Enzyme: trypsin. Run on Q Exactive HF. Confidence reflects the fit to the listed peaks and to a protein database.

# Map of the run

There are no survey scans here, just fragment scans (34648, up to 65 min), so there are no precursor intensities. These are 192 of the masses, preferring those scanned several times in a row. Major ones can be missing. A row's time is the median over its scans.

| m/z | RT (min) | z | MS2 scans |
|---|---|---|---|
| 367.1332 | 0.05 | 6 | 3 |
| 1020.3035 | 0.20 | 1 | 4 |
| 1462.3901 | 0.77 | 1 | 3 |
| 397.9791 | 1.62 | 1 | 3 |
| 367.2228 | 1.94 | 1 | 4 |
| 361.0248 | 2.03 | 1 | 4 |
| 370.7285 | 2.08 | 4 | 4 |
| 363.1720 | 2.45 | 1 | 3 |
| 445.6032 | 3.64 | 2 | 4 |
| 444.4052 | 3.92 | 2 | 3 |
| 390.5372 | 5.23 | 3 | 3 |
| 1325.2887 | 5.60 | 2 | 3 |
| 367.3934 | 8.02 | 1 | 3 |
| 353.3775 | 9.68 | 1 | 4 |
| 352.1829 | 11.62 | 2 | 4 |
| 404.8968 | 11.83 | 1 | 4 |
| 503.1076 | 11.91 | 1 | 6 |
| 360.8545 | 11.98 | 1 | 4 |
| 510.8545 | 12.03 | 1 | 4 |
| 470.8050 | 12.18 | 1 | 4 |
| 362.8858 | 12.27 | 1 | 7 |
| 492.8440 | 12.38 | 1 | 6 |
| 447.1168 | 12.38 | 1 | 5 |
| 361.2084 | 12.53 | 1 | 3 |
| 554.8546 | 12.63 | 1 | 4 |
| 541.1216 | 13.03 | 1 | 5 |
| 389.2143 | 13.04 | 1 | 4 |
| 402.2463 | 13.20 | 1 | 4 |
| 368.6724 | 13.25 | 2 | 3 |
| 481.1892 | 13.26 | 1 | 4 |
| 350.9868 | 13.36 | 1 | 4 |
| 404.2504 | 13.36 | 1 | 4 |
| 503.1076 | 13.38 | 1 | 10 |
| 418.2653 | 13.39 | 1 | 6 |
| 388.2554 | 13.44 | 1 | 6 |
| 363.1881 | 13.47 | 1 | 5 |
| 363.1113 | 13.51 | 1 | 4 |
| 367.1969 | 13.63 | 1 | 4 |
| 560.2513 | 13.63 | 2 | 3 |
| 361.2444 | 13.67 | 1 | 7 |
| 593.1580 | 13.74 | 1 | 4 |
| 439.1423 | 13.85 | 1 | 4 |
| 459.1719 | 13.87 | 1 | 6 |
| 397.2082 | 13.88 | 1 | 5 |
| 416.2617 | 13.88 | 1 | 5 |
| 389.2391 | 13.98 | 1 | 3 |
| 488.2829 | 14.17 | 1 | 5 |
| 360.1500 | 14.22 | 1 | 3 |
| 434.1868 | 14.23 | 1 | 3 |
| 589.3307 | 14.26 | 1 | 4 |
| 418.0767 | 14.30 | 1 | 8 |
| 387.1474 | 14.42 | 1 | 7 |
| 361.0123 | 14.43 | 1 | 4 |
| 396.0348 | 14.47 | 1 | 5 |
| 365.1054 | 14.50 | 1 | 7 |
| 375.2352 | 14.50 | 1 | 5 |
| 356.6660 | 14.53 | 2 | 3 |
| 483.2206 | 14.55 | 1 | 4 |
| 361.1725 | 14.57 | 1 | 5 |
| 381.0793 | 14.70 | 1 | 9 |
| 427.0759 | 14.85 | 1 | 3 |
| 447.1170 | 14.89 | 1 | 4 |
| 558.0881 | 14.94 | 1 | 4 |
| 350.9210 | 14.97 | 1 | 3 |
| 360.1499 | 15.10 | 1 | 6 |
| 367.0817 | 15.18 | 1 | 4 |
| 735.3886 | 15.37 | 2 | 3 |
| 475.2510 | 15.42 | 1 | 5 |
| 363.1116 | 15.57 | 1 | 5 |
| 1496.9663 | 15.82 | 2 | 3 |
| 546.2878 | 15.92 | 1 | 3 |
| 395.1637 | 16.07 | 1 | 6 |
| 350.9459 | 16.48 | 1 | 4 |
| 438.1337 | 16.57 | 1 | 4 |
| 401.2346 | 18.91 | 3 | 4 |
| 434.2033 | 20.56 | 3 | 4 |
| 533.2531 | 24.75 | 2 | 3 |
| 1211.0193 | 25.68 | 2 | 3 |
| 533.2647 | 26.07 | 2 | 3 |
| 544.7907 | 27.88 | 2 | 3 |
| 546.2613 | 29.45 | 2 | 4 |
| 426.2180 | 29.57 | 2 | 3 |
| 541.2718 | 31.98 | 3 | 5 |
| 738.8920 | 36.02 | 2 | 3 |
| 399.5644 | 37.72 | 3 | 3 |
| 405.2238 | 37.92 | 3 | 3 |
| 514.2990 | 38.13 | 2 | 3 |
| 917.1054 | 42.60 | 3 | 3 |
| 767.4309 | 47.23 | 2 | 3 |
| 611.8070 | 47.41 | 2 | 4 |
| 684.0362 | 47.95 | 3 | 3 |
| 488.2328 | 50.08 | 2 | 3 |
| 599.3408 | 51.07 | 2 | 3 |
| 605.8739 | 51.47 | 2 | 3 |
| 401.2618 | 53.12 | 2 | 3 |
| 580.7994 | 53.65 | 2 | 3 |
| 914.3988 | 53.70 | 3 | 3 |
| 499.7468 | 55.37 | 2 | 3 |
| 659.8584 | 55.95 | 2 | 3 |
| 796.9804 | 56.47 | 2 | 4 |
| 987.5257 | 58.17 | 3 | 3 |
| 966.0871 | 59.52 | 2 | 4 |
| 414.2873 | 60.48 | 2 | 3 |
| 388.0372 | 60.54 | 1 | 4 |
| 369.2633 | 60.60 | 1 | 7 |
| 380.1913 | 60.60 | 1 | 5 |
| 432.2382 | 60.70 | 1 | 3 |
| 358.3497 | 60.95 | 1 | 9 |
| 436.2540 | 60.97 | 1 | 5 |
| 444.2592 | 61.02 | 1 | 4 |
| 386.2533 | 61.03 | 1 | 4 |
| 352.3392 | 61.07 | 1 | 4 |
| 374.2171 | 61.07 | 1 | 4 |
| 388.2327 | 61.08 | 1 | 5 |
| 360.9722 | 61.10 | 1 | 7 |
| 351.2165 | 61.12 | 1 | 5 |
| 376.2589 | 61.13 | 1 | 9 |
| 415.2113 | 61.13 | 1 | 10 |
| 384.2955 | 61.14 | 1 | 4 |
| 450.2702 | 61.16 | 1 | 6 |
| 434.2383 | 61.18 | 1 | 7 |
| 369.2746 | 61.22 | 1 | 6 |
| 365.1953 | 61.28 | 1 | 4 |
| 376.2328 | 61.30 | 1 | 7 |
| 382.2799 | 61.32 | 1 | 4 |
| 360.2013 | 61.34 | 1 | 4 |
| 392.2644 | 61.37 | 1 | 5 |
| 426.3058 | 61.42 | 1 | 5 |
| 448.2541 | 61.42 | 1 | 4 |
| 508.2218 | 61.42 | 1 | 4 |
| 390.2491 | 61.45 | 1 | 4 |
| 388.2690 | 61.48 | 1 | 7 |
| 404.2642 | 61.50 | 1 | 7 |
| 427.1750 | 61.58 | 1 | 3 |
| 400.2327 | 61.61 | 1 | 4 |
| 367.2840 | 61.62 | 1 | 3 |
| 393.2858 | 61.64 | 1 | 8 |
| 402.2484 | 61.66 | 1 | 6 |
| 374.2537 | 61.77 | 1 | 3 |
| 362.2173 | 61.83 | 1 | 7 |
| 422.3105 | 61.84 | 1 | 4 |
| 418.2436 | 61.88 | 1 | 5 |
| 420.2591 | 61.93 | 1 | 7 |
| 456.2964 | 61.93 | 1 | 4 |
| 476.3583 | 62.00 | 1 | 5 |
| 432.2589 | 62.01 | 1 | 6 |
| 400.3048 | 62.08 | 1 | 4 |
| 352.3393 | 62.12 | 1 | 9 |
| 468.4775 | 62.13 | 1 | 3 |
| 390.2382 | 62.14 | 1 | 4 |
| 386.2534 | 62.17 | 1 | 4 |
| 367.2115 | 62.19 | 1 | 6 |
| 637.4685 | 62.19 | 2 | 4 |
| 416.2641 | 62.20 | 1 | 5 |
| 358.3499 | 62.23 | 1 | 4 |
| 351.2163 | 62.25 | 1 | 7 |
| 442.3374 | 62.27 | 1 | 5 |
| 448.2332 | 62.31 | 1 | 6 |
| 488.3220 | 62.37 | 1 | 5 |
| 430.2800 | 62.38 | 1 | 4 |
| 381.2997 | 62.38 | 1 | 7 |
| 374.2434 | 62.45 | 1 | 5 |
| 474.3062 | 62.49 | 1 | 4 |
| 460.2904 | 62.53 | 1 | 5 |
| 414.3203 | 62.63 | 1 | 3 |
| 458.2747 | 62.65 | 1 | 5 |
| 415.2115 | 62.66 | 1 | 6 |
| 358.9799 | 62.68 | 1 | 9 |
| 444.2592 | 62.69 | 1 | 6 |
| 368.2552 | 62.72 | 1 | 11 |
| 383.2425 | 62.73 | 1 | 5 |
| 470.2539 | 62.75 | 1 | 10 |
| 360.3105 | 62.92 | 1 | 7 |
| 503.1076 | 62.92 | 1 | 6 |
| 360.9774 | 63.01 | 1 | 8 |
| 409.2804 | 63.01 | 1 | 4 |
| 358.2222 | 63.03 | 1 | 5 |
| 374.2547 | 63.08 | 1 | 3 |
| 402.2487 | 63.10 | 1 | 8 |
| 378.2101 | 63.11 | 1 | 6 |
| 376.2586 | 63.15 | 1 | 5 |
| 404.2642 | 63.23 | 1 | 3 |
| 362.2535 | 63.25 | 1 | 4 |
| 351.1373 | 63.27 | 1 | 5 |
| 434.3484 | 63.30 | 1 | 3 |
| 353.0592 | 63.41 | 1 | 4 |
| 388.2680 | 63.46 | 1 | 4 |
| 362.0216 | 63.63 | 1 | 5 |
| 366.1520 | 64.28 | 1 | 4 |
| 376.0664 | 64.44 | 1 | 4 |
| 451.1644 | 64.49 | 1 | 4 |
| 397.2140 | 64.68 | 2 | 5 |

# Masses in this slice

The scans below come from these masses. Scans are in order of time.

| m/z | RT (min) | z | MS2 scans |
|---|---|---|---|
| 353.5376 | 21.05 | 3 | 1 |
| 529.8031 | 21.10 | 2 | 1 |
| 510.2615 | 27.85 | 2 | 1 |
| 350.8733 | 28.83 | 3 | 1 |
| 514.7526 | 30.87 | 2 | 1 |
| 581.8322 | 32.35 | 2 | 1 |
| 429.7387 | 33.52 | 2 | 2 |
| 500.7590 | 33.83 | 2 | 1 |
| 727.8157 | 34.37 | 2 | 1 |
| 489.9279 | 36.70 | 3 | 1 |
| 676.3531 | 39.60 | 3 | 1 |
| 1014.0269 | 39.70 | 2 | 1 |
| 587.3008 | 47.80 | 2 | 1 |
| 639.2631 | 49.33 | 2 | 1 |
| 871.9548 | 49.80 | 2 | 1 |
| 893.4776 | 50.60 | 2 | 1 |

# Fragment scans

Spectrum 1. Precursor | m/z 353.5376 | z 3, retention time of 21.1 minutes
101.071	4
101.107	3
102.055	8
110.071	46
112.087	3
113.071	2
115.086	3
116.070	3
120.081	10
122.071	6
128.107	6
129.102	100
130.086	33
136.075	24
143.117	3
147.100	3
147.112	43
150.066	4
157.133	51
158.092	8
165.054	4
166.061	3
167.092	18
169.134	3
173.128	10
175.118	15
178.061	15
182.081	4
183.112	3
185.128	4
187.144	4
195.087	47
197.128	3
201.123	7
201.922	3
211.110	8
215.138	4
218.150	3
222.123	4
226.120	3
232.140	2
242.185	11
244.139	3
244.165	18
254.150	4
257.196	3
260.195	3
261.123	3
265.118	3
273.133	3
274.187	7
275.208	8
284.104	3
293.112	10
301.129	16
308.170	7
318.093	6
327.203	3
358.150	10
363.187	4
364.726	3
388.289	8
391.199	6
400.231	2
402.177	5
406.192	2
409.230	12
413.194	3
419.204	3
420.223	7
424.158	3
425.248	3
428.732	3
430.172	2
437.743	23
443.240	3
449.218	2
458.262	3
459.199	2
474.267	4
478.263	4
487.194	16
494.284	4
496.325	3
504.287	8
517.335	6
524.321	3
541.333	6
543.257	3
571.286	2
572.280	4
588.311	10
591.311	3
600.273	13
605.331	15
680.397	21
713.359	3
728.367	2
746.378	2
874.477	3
Sequences that fit:
  AIGHYELKK (99%)
Matched peaks:
y1-H2O	129.102
a2	157.133
imm. H	110.071
y1	147.112
y1-NH3	130.086
imm. Y	136.075
y7 2+	437.743
y5	680.397
int(GHYE)	487.194
y6 2+	409.230
int(GHY)	358.150
y2	275.208
imm. E	102.055
y3	388.289
int(IGH)	308.170
y4	517.335
b2	185.128
y8 2+	494.284
y7-H2O 2+	428.732
y2-H2O	257.196
imm. K	101.107
y7	874.477
int(HYEL)	543.257
int(HYE)	430.172

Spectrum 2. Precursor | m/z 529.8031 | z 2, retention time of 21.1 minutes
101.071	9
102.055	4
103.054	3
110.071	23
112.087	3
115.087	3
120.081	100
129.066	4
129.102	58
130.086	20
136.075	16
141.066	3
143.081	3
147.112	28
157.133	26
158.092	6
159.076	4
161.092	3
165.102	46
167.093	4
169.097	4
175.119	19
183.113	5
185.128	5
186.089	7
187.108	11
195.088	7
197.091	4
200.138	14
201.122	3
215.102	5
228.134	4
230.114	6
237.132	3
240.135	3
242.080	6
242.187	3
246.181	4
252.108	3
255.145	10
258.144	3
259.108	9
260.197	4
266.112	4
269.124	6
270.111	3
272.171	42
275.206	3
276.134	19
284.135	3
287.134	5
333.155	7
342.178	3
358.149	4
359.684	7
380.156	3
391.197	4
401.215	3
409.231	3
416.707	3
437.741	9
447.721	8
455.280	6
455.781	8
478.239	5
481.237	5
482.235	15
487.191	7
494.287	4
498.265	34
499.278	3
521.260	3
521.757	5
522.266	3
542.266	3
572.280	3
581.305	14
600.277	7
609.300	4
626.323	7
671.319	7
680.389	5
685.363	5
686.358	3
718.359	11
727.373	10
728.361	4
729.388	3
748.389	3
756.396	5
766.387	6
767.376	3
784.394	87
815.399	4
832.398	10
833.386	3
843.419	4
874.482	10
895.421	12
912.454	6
Same neutral mass as scan 1, in a different charge state and at about the same time. Recurring here: scan 1's b2, y1, y2, y5, y6 2+, y7, y7 2+ and y8 2+.
Sequences that fit:
  AIGHYELKK (99%)
Matched peaks:
b7	784.394
y1-H2O	129.102
y1	147.112
a2	157.133
imm. H	110.071
y1-NH3	130.086
imm. Y	136.075
y7	874.482
y7 2+	437.741
int(GHYE)	487.191
b6	671.319
b7-H2O	766.387
b2	185.128
y5	680.389
y8 2+	494.287
imm. E	102.055
int(GHY)	358.149
y6 2+	409.231
y2	275.206
b5	542.266
Likely co-fragmented peptide: NLNHVSYGR [z=2] - y1 175.119, b2 228.134, b3 342.178, y4 482.235, y5 581.305, y6 718.359

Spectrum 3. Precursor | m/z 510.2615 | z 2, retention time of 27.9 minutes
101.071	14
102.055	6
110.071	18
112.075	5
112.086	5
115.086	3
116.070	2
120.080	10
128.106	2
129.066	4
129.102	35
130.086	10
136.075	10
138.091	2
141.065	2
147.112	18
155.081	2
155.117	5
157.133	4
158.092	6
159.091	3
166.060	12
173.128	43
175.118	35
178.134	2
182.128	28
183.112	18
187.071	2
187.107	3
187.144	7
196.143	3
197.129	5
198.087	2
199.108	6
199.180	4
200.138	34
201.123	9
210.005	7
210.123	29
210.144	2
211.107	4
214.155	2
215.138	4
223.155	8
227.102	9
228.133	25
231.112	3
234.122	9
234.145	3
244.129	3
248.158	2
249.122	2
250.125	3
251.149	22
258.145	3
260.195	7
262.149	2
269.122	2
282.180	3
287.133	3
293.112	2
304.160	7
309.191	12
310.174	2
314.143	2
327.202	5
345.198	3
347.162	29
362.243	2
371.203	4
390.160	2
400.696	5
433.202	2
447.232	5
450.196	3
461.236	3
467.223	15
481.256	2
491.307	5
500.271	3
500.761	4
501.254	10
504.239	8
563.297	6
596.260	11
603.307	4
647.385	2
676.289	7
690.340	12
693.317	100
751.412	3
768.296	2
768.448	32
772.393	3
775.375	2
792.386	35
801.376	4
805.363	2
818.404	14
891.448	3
Sequences that fit:
  QVVPEYER (99%)
Matched peaks:
y5	693.317
y1	175.118
y6	792.386
a2	200.138
b2-H2O	210.123
y5 2+	347.162
b2	228.133
y3	467.223
a1	101.071
b3-H2O	309.191
y4	596.260
precursor-H2O 2+	501.254
imm. Y	136.075
int(PE)	227.102
y2	304.160
y5-NH3	676.289
imm. E	102.055
y1-NH3	158.092
int(PE-CO)	199.108
imm. R-NH3	112.086
int(VP)	197.129
b3	327.202
b2-NH3	211.107
y7	891.448
y3-NH3	450.196
y2-NH3	287.133
b3-NH3	310.174
int(EY)	293.112

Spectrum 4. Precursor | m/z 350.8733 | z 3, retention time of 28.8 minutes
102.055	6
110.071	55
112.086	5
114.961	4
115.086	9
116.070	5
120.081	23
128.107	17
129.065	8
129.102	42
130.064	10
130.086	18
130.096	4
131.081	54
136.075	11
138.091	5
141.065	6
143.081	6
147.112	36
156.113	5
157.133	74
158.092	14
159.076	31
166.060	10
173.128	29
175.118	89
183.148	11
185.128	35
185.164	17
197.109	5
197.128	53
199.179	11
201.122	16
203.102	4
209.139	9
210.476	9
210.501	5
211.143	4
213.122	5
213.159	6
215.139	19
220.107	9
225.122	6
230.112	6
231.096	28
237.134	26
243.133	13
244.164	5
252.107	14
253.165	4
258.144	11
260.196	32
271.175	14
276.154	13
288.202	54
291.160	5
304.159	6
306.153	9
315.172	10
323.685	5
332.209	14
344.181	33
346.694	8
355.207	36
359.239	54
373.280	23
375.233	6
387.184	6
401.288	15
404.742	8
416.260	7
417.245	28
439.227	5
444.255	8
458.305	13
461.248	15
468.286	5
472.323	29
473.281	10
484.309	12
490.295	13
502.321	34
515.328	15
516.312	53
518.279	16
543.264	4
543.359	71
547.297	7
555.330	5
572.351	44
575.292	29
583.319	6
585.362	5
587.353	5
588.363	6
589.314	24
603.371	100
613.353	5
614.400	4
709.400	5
Sequences that fit:
  ELVHNVALR (99%)
Matched peaks:
y1	175.118
imm. H	110.071
y2	288.202
y3	359.239
y5	572.351
y6 2+	355.207
b5-H2O	575.292
a2	215.139
b4-H2O	461.248
y1-NH3	158.092
y2-NH3	271.175
b2	243.133
y4	458.305
y7 2+	404.742
b2-H2O	225.122
a1	102.055
imm. R-NH3	112.086

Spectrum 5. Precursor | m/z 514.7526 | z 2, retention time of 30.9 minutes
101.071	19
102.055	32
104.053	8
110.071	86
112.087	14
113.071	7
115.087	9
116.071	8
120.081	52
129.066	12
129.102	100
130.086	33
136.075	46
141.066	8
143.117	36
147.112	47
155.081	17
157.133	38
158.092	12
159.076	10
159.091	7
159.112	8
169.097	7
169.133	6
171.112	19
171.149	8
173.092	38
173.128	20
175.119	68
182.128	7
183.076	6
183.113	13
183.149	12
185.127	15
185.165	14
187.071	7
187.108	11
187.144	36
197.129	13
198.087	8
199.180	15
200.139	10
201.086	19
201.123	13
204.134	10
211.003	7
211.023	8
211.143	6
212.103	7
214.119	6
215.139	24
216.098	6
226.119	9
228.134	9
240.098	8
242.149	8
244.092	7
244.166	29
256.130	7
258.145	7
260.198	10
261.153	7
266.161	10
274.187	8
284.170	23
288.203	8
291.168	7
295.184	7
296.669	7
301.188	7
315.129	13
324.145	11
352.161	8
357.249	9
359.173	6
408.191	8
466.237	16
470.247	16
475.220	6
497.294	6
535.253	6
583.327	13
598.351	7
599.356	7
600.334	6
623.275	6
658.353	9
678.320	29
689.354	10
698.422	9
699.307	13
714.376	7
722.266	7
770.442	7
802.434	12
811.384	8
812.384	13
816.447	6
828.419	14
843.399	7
Sequences that fit:
  AENMLWHK (99%)
Matched peaks:
y1-H2O	129.102
imm. H	110.071
y1	147.112
a2	173.092
y1-NH3	130.086
imm. E	102.055
y2	284.170
b2	201.086
y3	470.247
y6	828.419
b3	315.129
y4	583.327
y2-H2O	266.161
y6-NH3	811.384
imm. M	104.053
imm. W	159.091
y5	714.376
int(NML)	359.173
b2-H2O	183.076

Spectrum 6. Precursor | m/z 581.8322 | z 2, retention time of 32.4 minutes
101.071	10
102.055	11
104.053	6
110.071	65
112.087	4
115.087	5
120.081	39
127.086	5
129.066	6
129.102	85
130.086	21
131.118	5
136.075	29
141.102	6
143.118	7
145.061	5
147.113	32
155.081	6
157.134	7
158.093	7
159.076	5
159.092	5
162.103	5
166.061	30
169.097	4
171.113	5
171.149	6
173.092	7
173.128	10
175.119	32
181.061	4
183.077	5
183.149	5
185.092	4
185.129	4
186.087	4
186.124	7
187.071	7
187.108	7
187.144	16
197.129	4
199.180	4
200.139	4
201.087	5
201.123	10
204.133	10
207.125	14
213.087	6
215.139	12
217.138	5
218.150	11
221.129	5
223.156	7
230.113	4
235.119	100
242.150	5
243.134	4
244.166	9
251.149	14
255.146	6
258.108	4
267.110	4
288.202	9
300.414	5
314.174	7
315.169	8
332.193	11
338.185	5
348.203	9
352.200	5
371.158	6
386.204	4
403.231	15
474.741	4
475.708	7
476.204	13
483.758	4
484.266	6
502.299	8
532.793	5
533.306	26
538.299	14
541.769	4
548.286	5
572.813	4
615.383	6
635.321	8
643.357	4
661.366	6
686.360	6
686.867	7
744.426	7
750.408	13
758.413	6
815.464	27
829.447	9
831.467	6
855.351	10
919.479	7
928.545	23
Sequences that fit:
  PHLAELVANAK (99%)
Matched peaks:
b2	235.119
y1-H2O	129.102
imm. H	110.071
y1	147.113
y8	815.464
y10 2+	533.306
y9	928.545
y1-NH3	130.086
y4	403.231
a2	207.125
imm. E	102.055
y2	218.150
y3	332.193
y2-NH3	201.123
b3	348.203
y5	502.299
y3-NH3	315.169
int(LAE)	314.174
y7	744.426
b6	661.366
b8	831.467
y6	615.383
b5	548.286
y2-H2O	200.139
b6-H2O	643.357
y4-NH3	386.204

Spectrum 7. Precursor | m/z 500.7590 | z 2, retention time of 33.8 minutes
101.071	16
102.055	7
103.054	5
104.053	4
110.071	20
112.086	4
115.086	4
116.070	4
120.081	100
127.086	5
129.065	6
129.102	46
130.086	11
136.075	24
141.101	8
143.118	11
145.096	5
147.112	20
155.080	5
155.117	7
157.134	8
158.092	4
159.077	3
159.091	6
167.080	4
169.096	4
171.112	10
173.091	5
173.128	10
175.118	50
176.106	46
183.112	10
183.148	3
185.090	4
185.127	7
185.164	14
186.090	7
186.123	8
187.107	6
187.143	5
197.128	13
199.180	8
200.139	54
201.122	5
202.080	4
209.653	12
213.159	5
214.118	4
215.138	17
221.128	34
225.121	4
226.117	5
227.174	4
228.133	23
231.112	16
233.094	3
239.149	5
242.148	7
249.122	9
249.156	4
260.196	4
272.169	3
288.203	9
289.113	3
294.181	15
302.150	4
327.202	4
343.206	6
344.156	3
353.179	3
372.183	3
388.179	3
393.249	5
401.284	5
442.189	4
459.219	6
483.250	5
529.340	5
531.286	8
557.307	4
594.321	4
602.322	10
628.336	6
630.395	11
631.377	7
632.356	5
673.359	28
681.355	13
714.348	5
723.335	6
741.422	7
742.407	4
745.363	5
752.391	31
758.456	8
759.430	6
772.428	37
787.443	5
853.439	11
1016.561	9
Sequences that fit:
  FTASSNVFK (99%)
Matched peaks:
imm. F	120.081
y1-H2O	129.102
a2	221.128
y7	752.391
y1	147.112
b2-H2O	231.112
y2	294.181
y6	681.355
y1-NH3	130.086
y8	853.439
b2	249.122
y3	393.249
b3-H2O	302.150
y5	594.321
int(SSNV)	388.179
int(SSN)	289.113
Likely co-fragmented peptide: IGADKGTVQEITLR [z=3] - b2 171.112, y1 175.118, b3 242.148, y2 288.203, y5 631.377, b8 742.407, y6 759.430

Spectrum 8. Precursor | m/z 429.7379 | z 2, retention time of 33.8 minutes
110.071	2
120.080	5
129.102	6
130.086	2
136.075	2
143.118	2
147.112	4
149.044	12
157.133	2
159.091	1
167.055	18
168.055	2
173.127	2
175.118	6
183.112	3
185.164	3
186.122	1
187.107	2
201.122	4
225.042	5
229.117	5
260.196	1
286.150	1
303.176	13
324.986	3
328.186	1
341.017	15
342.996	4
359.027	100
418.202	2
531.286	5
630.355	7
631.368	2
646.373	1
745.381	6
Sequences that fit:
  LDVLDQR (98%)
Matched peaks:
y2	303.176
y5	630.355
y6	745.381
y1	175.118
b2	229.117
y4	531.286
a2	201.122
y3	418.202
b3	328.186
y2-NH3	286.150

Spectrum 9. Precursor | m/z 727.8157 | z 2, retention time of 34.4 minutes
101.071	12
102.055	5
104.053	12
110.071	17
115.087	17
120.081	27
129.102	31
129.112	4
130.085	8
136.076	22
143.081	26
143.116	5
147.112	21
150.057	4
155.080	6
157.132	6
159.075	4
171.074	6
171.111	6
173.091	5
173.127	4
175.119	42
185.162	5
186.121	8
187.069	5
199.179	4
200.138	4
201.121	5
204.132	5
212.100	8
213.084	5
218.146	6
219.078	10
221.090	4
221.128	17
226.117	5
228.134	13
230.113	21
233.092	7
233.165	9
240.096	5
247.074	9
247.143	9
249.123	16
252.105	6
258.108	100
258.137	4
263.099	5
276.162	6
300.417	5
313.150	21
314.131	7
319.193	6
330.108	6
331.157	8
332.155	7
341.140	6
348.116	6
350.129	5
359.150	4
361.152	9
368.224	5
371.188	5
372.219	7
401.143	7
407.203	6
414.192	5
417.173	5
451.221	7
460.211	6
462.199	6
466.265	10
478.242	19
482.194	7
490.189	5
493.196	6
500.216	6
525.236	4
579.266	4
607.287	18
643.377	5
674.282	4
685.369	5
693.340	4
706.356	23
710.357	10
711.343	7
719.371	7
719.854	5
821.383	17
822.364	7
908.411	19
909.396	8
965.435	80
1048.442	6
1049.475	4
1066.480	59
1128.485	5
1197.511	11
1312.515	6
Sequences that fit:
  AADMTGSN(+0.98)VEAMTR (99%)
Matched peaks:
b3	258.108
y9	965.435
y10	1066.480
y1	175.119
b2	143.081
y6	706.356
a3	230.113
y4	478.242
y8	908.411
y5	607.287
y7	821.383
a2	115.087
imm. M	104.053
y11	1197.511
int(DM-CO)	219.078
int(DM)	247.074
a5	462.199
y2	276.162
y3	407.203
int(AD)	187.069
b5	490.189
b3-H2O	240.096
imm. E	102.055
imm. R	129.112
y10-NH3 2+	525.236
int(TG)	159.075

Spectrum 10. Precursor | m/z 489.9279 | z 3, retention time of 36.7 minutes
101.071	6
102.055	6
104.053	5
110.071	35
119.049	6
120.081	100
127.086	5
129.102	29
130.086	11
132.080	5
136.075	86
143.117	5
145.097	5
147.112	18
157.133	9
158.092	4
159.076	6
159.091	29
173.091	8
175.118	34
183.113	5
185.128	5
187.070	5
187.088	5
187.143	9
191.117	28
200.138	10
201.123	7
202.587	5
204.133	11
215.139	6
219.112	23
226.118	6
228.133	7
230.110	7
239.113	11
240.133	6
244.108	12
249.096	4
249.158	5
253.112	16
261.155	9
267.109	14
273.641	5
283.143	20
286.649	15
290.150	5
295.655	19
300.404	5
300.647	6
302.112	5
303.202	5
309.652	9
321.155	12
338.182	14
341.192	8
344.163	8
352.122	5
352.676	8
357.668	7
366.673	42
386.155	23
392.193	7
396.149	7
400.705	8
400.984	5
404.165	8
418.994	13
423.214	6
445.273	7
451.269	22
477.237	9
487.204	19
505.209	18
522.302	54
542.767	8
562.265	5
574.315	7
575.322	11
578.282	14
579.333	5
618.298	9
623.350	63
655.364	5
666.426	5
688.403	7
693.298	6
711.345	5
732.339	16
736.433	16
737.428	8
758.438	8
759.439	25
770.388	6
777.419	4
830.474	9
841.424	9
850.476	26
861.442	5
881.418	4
Sequences that fit:
  HEHTLNLTALYR (99%)
Matched peaks:
imm. Y	136.075
y5	623.350
y4	522.302
b6 2+	366.673
imm. H	110.071
y1	175.118
y7	850.476
b3-H2O	386.155
y3	451.269
b4-H2O	487.204
b4	505.209
y6	736.433
b6	732.339
b4 2+	253.112
y2	338.182
b2	267.109
b4-H2O 2+	244.108
y2-NH3	321.155
a2	239.113
int(LN-CO)	200.138
int(AL-CO)	157.133
int(TL-CO)	187.143
b5 2+	309.652
b5	618.298
b3	404.165
int(TA)	173.091
b6-H2O 2+	357.668
int(LN)	228.133
imm. E	102.055
b7 2+	423.214
int(TL)	215.139
b5-H2O 2+	300.647
b3 2+	202.587
int(TA-CO)	145.097
int(AL)	185.128
b2-H2O	249.096
y1-NH3	158.092
Likely co-fragmented peptide: FAALEAAGVK [z=2] - y1 147.112, b2 219.112, b3 290.150, y3 303.202, y5 445.273, y6 574.315, y8 758.438

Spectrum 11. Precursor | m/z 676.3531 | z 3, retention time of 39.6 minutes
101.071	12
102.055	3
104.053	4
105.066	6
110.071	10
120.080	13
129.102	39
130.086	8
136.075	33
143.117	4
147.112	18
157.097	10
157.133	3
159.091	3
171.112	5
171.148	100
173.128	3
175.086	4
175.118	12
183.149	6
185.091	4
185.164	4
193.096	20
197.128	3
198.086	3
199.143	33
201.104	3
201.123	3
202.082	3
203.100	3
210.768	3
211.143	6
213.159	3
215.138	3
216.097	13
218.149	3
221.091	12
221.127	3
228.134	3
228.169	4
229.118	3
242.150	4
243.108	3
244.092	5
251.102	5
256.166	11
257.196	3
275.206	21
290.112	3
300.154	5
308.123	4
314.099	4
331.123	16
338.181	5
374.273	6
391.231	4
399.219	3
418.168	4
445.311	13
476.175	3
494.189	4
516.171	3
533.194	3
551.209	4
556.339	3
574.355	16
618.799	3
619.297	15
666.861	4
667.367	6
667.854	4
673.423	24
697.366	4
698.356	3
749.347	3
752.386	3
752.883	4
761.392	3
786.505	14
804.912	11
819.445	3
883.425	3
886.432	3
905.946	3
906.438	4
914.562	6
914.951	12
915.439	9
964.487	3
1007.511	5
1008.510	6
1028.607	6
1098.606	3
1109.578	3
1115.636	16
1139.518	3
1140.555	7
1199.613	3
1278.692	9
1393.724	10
Sequences that fit:
  VVGYSQDYSNQIVEAVKK (99%)
Matched peaks:
a2	171.148
y1-H2O	129.102
imm. Y	136.075
b2	199.143
y6	673.423
y2	275.206
int(GY-CO)	193.096
y1	147.112
int(SQD)	331.123
y5	574.355
y10	1115.636
y7	786.505
int(SQ)	216.097
y4	445.311
y16 2+	914.951
imm. Q	101.071
int(GY)	221.091
y14 2+	804.912
b3	256.166
y12	1393.724
int(VG)	157.097
y11	1278.692
y1-NH3	130.086
y3	374.273
y9	1028.607
y8	914.562
int(AV)	171.112
int(QD)	244.092
int(YS)	251.102
int(VEA)	300.154
int(IV-CO)	185.164
y16-NH3 2+	906.438
a3	228.169
int(GYS)	308.123
int(YSQD)	494.189
int(AV-CO)	143.117
y12 2+	697.366
int(QI)	242.150
y13-NH3 2+	752.883
y13-H2O 2+	752.386
y13 2+	761.392
int(VE)	229.118
int(VEAV)	399.219
y2-H2O	257.196
int(SN)	202.082
y16-H2O 2+	905.946
int(SQ-H2O)	198.086
int(VE-CO)	201.123
y5-H2O	556.339
imm. E	102.055
y17 2+	964.487
int(GYS-H2O)	290.112
int(IV)	213.159
int(NQ)	243.108
y10-NH3	1098.606
b7	749.347

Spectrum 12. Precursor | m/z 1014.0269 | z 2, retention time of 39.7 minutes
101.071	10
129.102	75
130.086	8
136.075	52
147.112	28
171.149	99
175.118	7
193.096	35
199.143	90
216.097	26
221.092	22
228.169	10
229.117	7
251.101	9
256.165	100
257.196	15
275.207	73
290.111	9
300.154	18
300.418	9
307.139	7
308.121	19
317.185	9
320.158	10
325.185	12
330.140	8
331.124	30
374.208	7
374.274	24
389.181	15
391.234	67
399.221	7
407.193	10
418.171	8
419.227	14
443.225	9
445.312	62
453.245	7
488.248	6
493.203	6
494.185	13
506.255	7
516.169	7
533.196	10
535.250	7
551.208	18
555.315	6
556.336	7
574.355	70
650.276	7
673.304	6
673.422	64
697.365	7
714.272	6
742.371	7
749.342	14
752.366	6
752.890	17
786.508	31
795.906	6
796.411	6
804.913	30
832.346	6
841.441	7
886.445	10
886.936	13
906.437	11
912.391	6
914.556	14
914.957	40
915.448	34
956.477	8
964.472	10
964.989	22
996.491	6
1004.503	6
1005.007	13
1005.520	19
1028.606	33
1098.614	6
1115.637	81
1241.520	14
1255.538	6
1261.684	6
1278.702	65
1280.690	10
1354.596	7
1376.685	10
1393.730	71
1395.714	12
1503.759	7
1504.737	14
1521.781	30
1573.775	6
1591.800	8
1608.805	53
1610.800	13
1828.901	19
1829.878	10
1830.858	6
The same neutral mass as scan 11, in a different charge state and at about the same time. The peaks in common include that scan's y8, y9, y10, y11, y12, y12 2+, y14 2+ and y16 2+.
Sequences that fit:
  VVGYSQDYSNQIVEAVKK (99%)
Matched peaks:
b3	256.165
a2	171.149
b2	199.143
y10	1115.637
y1-H2O	129.102
y2	275.207
y12	1393.730
y5	574.355
a4	391.234
y11	1278.702
y6	673.422
y4	445.312
y14	1608.805
imm. Y	136.075
y16 2+	914.957
int(GY-CO)	193.096
y9	1028.606
y7	786.508
y13	1521.781
y14 2+	804.913
int(SQD)	331.124
y1	147.112
int(SQ)	216.097
y3	374.274
int(GY)	221.092
int(GYS)	308.121
y16	1828.901
precursor-NH3 2+	1005.520
int(VEA)	300.154
y13-NH3 2+	752.890
y2-H2O	257.196
y8	914.556
b4	419.227
b7	749.342
precursor-H2O 2+	1005.007
int(YSQD)	494.185
y16-NH3 2+	906.437
int(VGY)	320.158
imm. Q	101.071
int(VGYS)	407.193
y12-NH3	1376.685
a3	228.169
y15 2+	886.445
int(SNQI)	443.225
int(YS)	251.101
int(GYS-H2O)	290.111
y1-NH3	130.086
int(SNQ)	330.140
y14-NH3	1591.800
int(VE)	229.117
b5	506.255
y12 2+	697.365
int(VEAV)	399.221
y13-H2O	1503.759
b5-H2O	488.248
y10-NH3	1098.614
y14-H2O 2+ isotope	796.411
y11-NH3	1261.684
int(YSNQ)	493.203
y14-H2O 2+	795.906

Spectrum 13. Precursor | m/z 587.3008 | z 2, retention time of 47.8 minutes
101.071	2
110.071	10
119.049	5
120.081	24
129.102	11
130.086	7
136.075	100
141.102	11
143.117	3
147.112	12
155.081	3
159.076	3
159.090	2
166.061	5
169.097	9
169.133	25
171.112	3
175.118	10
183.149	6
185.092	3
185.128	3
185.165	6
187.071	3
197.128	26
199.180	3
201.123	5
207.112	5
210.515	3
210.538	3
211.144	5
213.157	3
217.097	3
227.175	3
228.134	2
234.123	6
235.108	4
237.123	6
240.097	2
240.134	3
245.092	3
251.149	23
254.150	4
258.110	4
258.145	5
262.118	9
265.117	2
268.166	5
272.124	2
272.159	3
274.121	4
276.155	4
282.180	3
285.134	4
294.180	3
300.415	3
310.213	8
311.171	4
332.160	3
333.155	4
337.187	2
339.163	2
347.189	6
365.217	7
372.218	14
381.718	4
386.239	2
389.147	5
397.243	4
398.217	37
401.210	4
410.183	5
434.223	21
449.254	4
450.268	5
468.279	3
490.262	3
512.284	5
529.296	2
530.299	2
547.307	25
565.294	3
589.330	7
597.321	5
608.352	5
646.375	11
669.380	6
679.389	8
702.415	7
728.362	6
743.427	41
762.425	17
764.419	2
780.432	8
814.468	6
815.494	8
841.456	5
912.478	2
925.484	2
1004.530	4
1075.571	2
Sequences that fit:
  FNALYGDVFK (98%)
Matched peaks:
imm. Y	136.075
imm. F	120.081
y1	147.112
y1-H2O	129.102
b2	262.118
y1-NH3	130.086
a2	234.123
y6	728.362
b3	333.155
y2	294.180
b2-NH3	245.092
y4-H2O	490.262
y5	565.294
int(GDV)	272.124
y8	912.478
Likely co-fragmented peptide: IHFPLATYAPVISAEK [z=3] - b2 251.149, y2 276.155, y3 347.189, b3 398.217, y4 434.223, y5 547.307, b5 608.352, y6 646.375, b6 679.389, y7 743.427, y8 814.468

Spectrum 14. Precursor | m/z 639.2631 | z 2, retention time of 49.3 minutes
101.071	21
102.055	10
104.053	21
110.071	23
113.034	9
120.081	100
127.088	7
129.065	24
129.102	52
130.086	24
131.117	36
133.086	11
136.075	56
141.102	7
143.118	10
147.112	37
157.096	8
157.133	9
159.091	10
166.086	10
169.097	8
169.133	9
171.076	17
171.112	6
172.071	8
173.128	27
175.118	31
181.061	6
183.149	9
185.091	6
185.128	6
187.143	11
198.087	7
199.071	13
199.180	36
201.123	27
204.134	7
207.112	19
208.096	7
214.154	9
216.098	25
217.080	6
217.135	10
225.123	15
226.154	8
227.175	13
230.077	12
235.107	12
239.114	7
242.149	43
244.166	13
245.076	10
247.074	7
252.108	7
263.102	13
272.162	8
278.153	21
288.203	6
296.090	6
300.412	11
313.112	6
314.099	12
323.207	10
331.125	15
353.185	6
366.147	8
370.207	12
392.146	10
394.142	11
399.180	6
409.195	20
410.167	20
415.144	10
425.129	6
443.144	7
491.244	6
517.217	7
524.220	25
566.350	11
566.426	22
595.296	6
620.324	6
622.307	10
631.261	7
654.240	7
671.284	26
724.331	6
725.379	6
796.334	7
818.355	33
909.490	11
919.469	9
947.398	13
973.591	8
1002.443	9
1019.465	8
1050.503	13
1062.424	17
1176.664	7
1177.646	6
Sequences that fit:
  TNDEFFDMMK (99%)
Matched peaks:
imm. F	120.081
y1-H2O	129.102
y1	147.112
y6	818.355
y5	671.284
y4	524.220
b2	216.098
y1-NH3	130.086
y2	278.153
imm. M	104.053
y3	409.195
int(FFD)	410.167
y8	1062.424
b3	331.125
y7	947.398
b2-NH3	199.071
b3-NH3	314.099
int(FDM)	394.142
int(DEF)	392.146
imm. E	102.055
b4-NH3	443.144
b2-H2O	198.087
b3-H2O	313.112

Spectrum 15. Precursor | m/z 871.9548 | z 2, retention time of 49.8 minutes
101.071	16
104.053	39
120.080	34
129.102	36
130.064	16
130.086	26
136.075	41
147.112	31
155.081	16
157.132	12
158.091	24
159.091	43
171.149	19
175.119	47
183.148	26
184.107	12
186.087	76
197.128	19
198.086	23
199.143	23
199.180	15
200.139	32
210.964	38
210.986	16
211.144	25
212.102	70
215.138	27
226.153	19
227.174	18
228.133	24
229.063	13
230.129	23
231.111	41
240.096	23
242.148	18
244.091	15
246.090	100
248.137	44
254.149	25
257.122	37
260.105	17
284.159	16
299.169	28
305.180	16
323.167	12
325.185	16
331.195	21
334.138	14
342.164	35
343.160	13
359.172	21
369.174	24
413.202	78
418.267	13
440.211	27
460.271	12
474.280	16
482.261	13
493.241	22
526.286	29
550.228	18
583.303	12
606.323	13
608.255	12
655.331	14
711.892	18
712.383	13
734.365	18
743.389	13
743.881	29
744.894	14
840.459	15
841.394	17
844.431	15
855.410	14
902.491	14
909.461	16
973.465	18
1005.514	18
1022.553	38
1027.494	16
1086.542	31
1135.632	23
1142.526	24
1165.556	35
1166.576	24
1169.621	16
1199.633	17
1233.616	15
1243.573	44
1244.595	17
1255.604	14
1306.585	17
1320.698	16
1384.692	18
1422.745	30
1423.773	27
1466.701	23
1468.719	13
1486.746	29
Sequences that fit:
  MNIGQILETHLGM(+15.99)AAK (90%)
Matched peaks:
b2	246.090
imm. M	104.053
y10-CH4SO	1022.553
y1-H2O	129.102
y2-H2O	200.139
y1	147.112
y10	1086.542
y1-NH3	130.086
y5	493.241
b3	359.172
y9	973.465
y11	1199.633
imm. Q	101.071
b11-NH3	1233.616
y8	844.431
y7	743.389
b2-NH3	229.063
y6	606.323

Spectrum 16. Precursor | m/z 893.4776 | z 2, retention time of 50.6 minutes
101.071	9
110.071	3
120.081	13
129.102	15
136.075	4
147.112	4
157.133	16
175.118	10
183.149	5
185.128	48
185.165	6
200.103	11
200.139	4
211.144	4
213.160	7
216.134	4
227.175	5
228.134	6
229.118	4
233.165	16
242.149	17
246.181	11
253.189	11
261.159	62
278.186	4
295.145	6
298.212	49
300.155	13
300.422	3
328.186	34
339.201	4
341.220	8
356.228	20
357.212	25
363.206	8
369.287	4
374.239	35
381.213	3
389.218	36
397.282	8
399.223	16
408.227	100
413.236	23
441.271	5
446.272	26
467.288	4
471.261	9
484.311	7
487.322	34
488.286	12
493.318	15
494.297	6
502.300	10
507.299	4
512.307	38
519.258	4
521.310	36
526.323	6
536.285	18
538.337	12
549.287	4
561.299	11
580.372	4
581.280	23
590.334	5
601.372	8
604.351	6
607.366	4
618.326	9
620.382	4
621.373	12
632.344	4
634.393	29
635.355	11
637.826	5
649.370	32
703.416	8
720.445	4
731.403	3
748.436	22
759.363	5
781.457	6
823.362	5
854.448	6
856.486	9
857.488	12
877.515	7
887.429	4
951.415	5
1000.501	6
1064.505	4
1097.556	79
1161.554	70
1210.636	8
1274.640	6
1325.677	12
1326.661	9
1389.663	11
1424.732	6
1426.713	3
Sequences that fit:
  ALIVDIPLQM(+15.99)DD(+14.02)GSIR (55%)
  ALIVDIPLQM(+15.99)DDGSIR(+14.02) (15%)
Matched peaks (best match):
y10-CH4SO	1097.556
y10	1161.554
b3	298.212
b2	185.128
b5	512.307
int(IVD)	328.186
y10 2+	581.280
a2	157.133
y5	561.299
y12	1389.663
y1	175.118
imm. Q	101.071
y11-CH4SO	1210.636
b4	397.282
a5	484.311
b5-H2O	494.297
y13-CH4SO	1424.732
y11	1274.640
y9-CH4SO	1000.501
y8	951.415
int(LIVD)	441.271
y7	823.362
y7-CH4SO	759.363
y11 2+	637.826
y9	1064.505
a4	369.287
int(PLQ)	339.201

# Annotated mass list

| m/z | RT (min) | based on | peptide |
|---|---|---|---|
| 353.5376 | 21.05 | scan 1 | AIGHYELKK |
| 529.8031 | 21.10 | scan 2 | AIGHYELKK |
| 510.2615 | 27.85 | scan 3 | QVVPEYER |
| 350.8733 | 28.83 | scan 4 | ELVHNVALR |
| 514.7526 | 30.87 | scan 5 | AENMLWHK |
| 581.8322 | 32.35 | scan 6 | PHLAELVANAK |
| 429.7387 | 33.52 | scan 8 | LDVLDQR |
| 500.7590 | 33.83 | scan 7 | FTASSNVFK |
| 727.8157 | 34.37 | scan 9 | AADMTGSN(+0.98)VEAMTR |
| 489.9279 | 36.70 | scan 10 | HEHTLNLTALYR |
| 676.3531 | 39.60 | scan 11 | VVGYSQDYSNQIVEAVKK |
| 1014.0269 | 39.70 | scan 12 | VVGYSQDYSNQIVEAVKK |
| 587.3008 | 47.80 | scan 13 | FNALYGDVFK |
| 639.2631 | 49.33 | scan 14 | TNDEFFDMMK |
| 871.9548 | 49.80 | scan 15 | MNIGQILETHLGM(+15.99)AAK |
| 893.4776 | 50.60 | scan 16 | ALIVDIPLQM(+15.99)DD(+14.02)GSIR (uncertain) |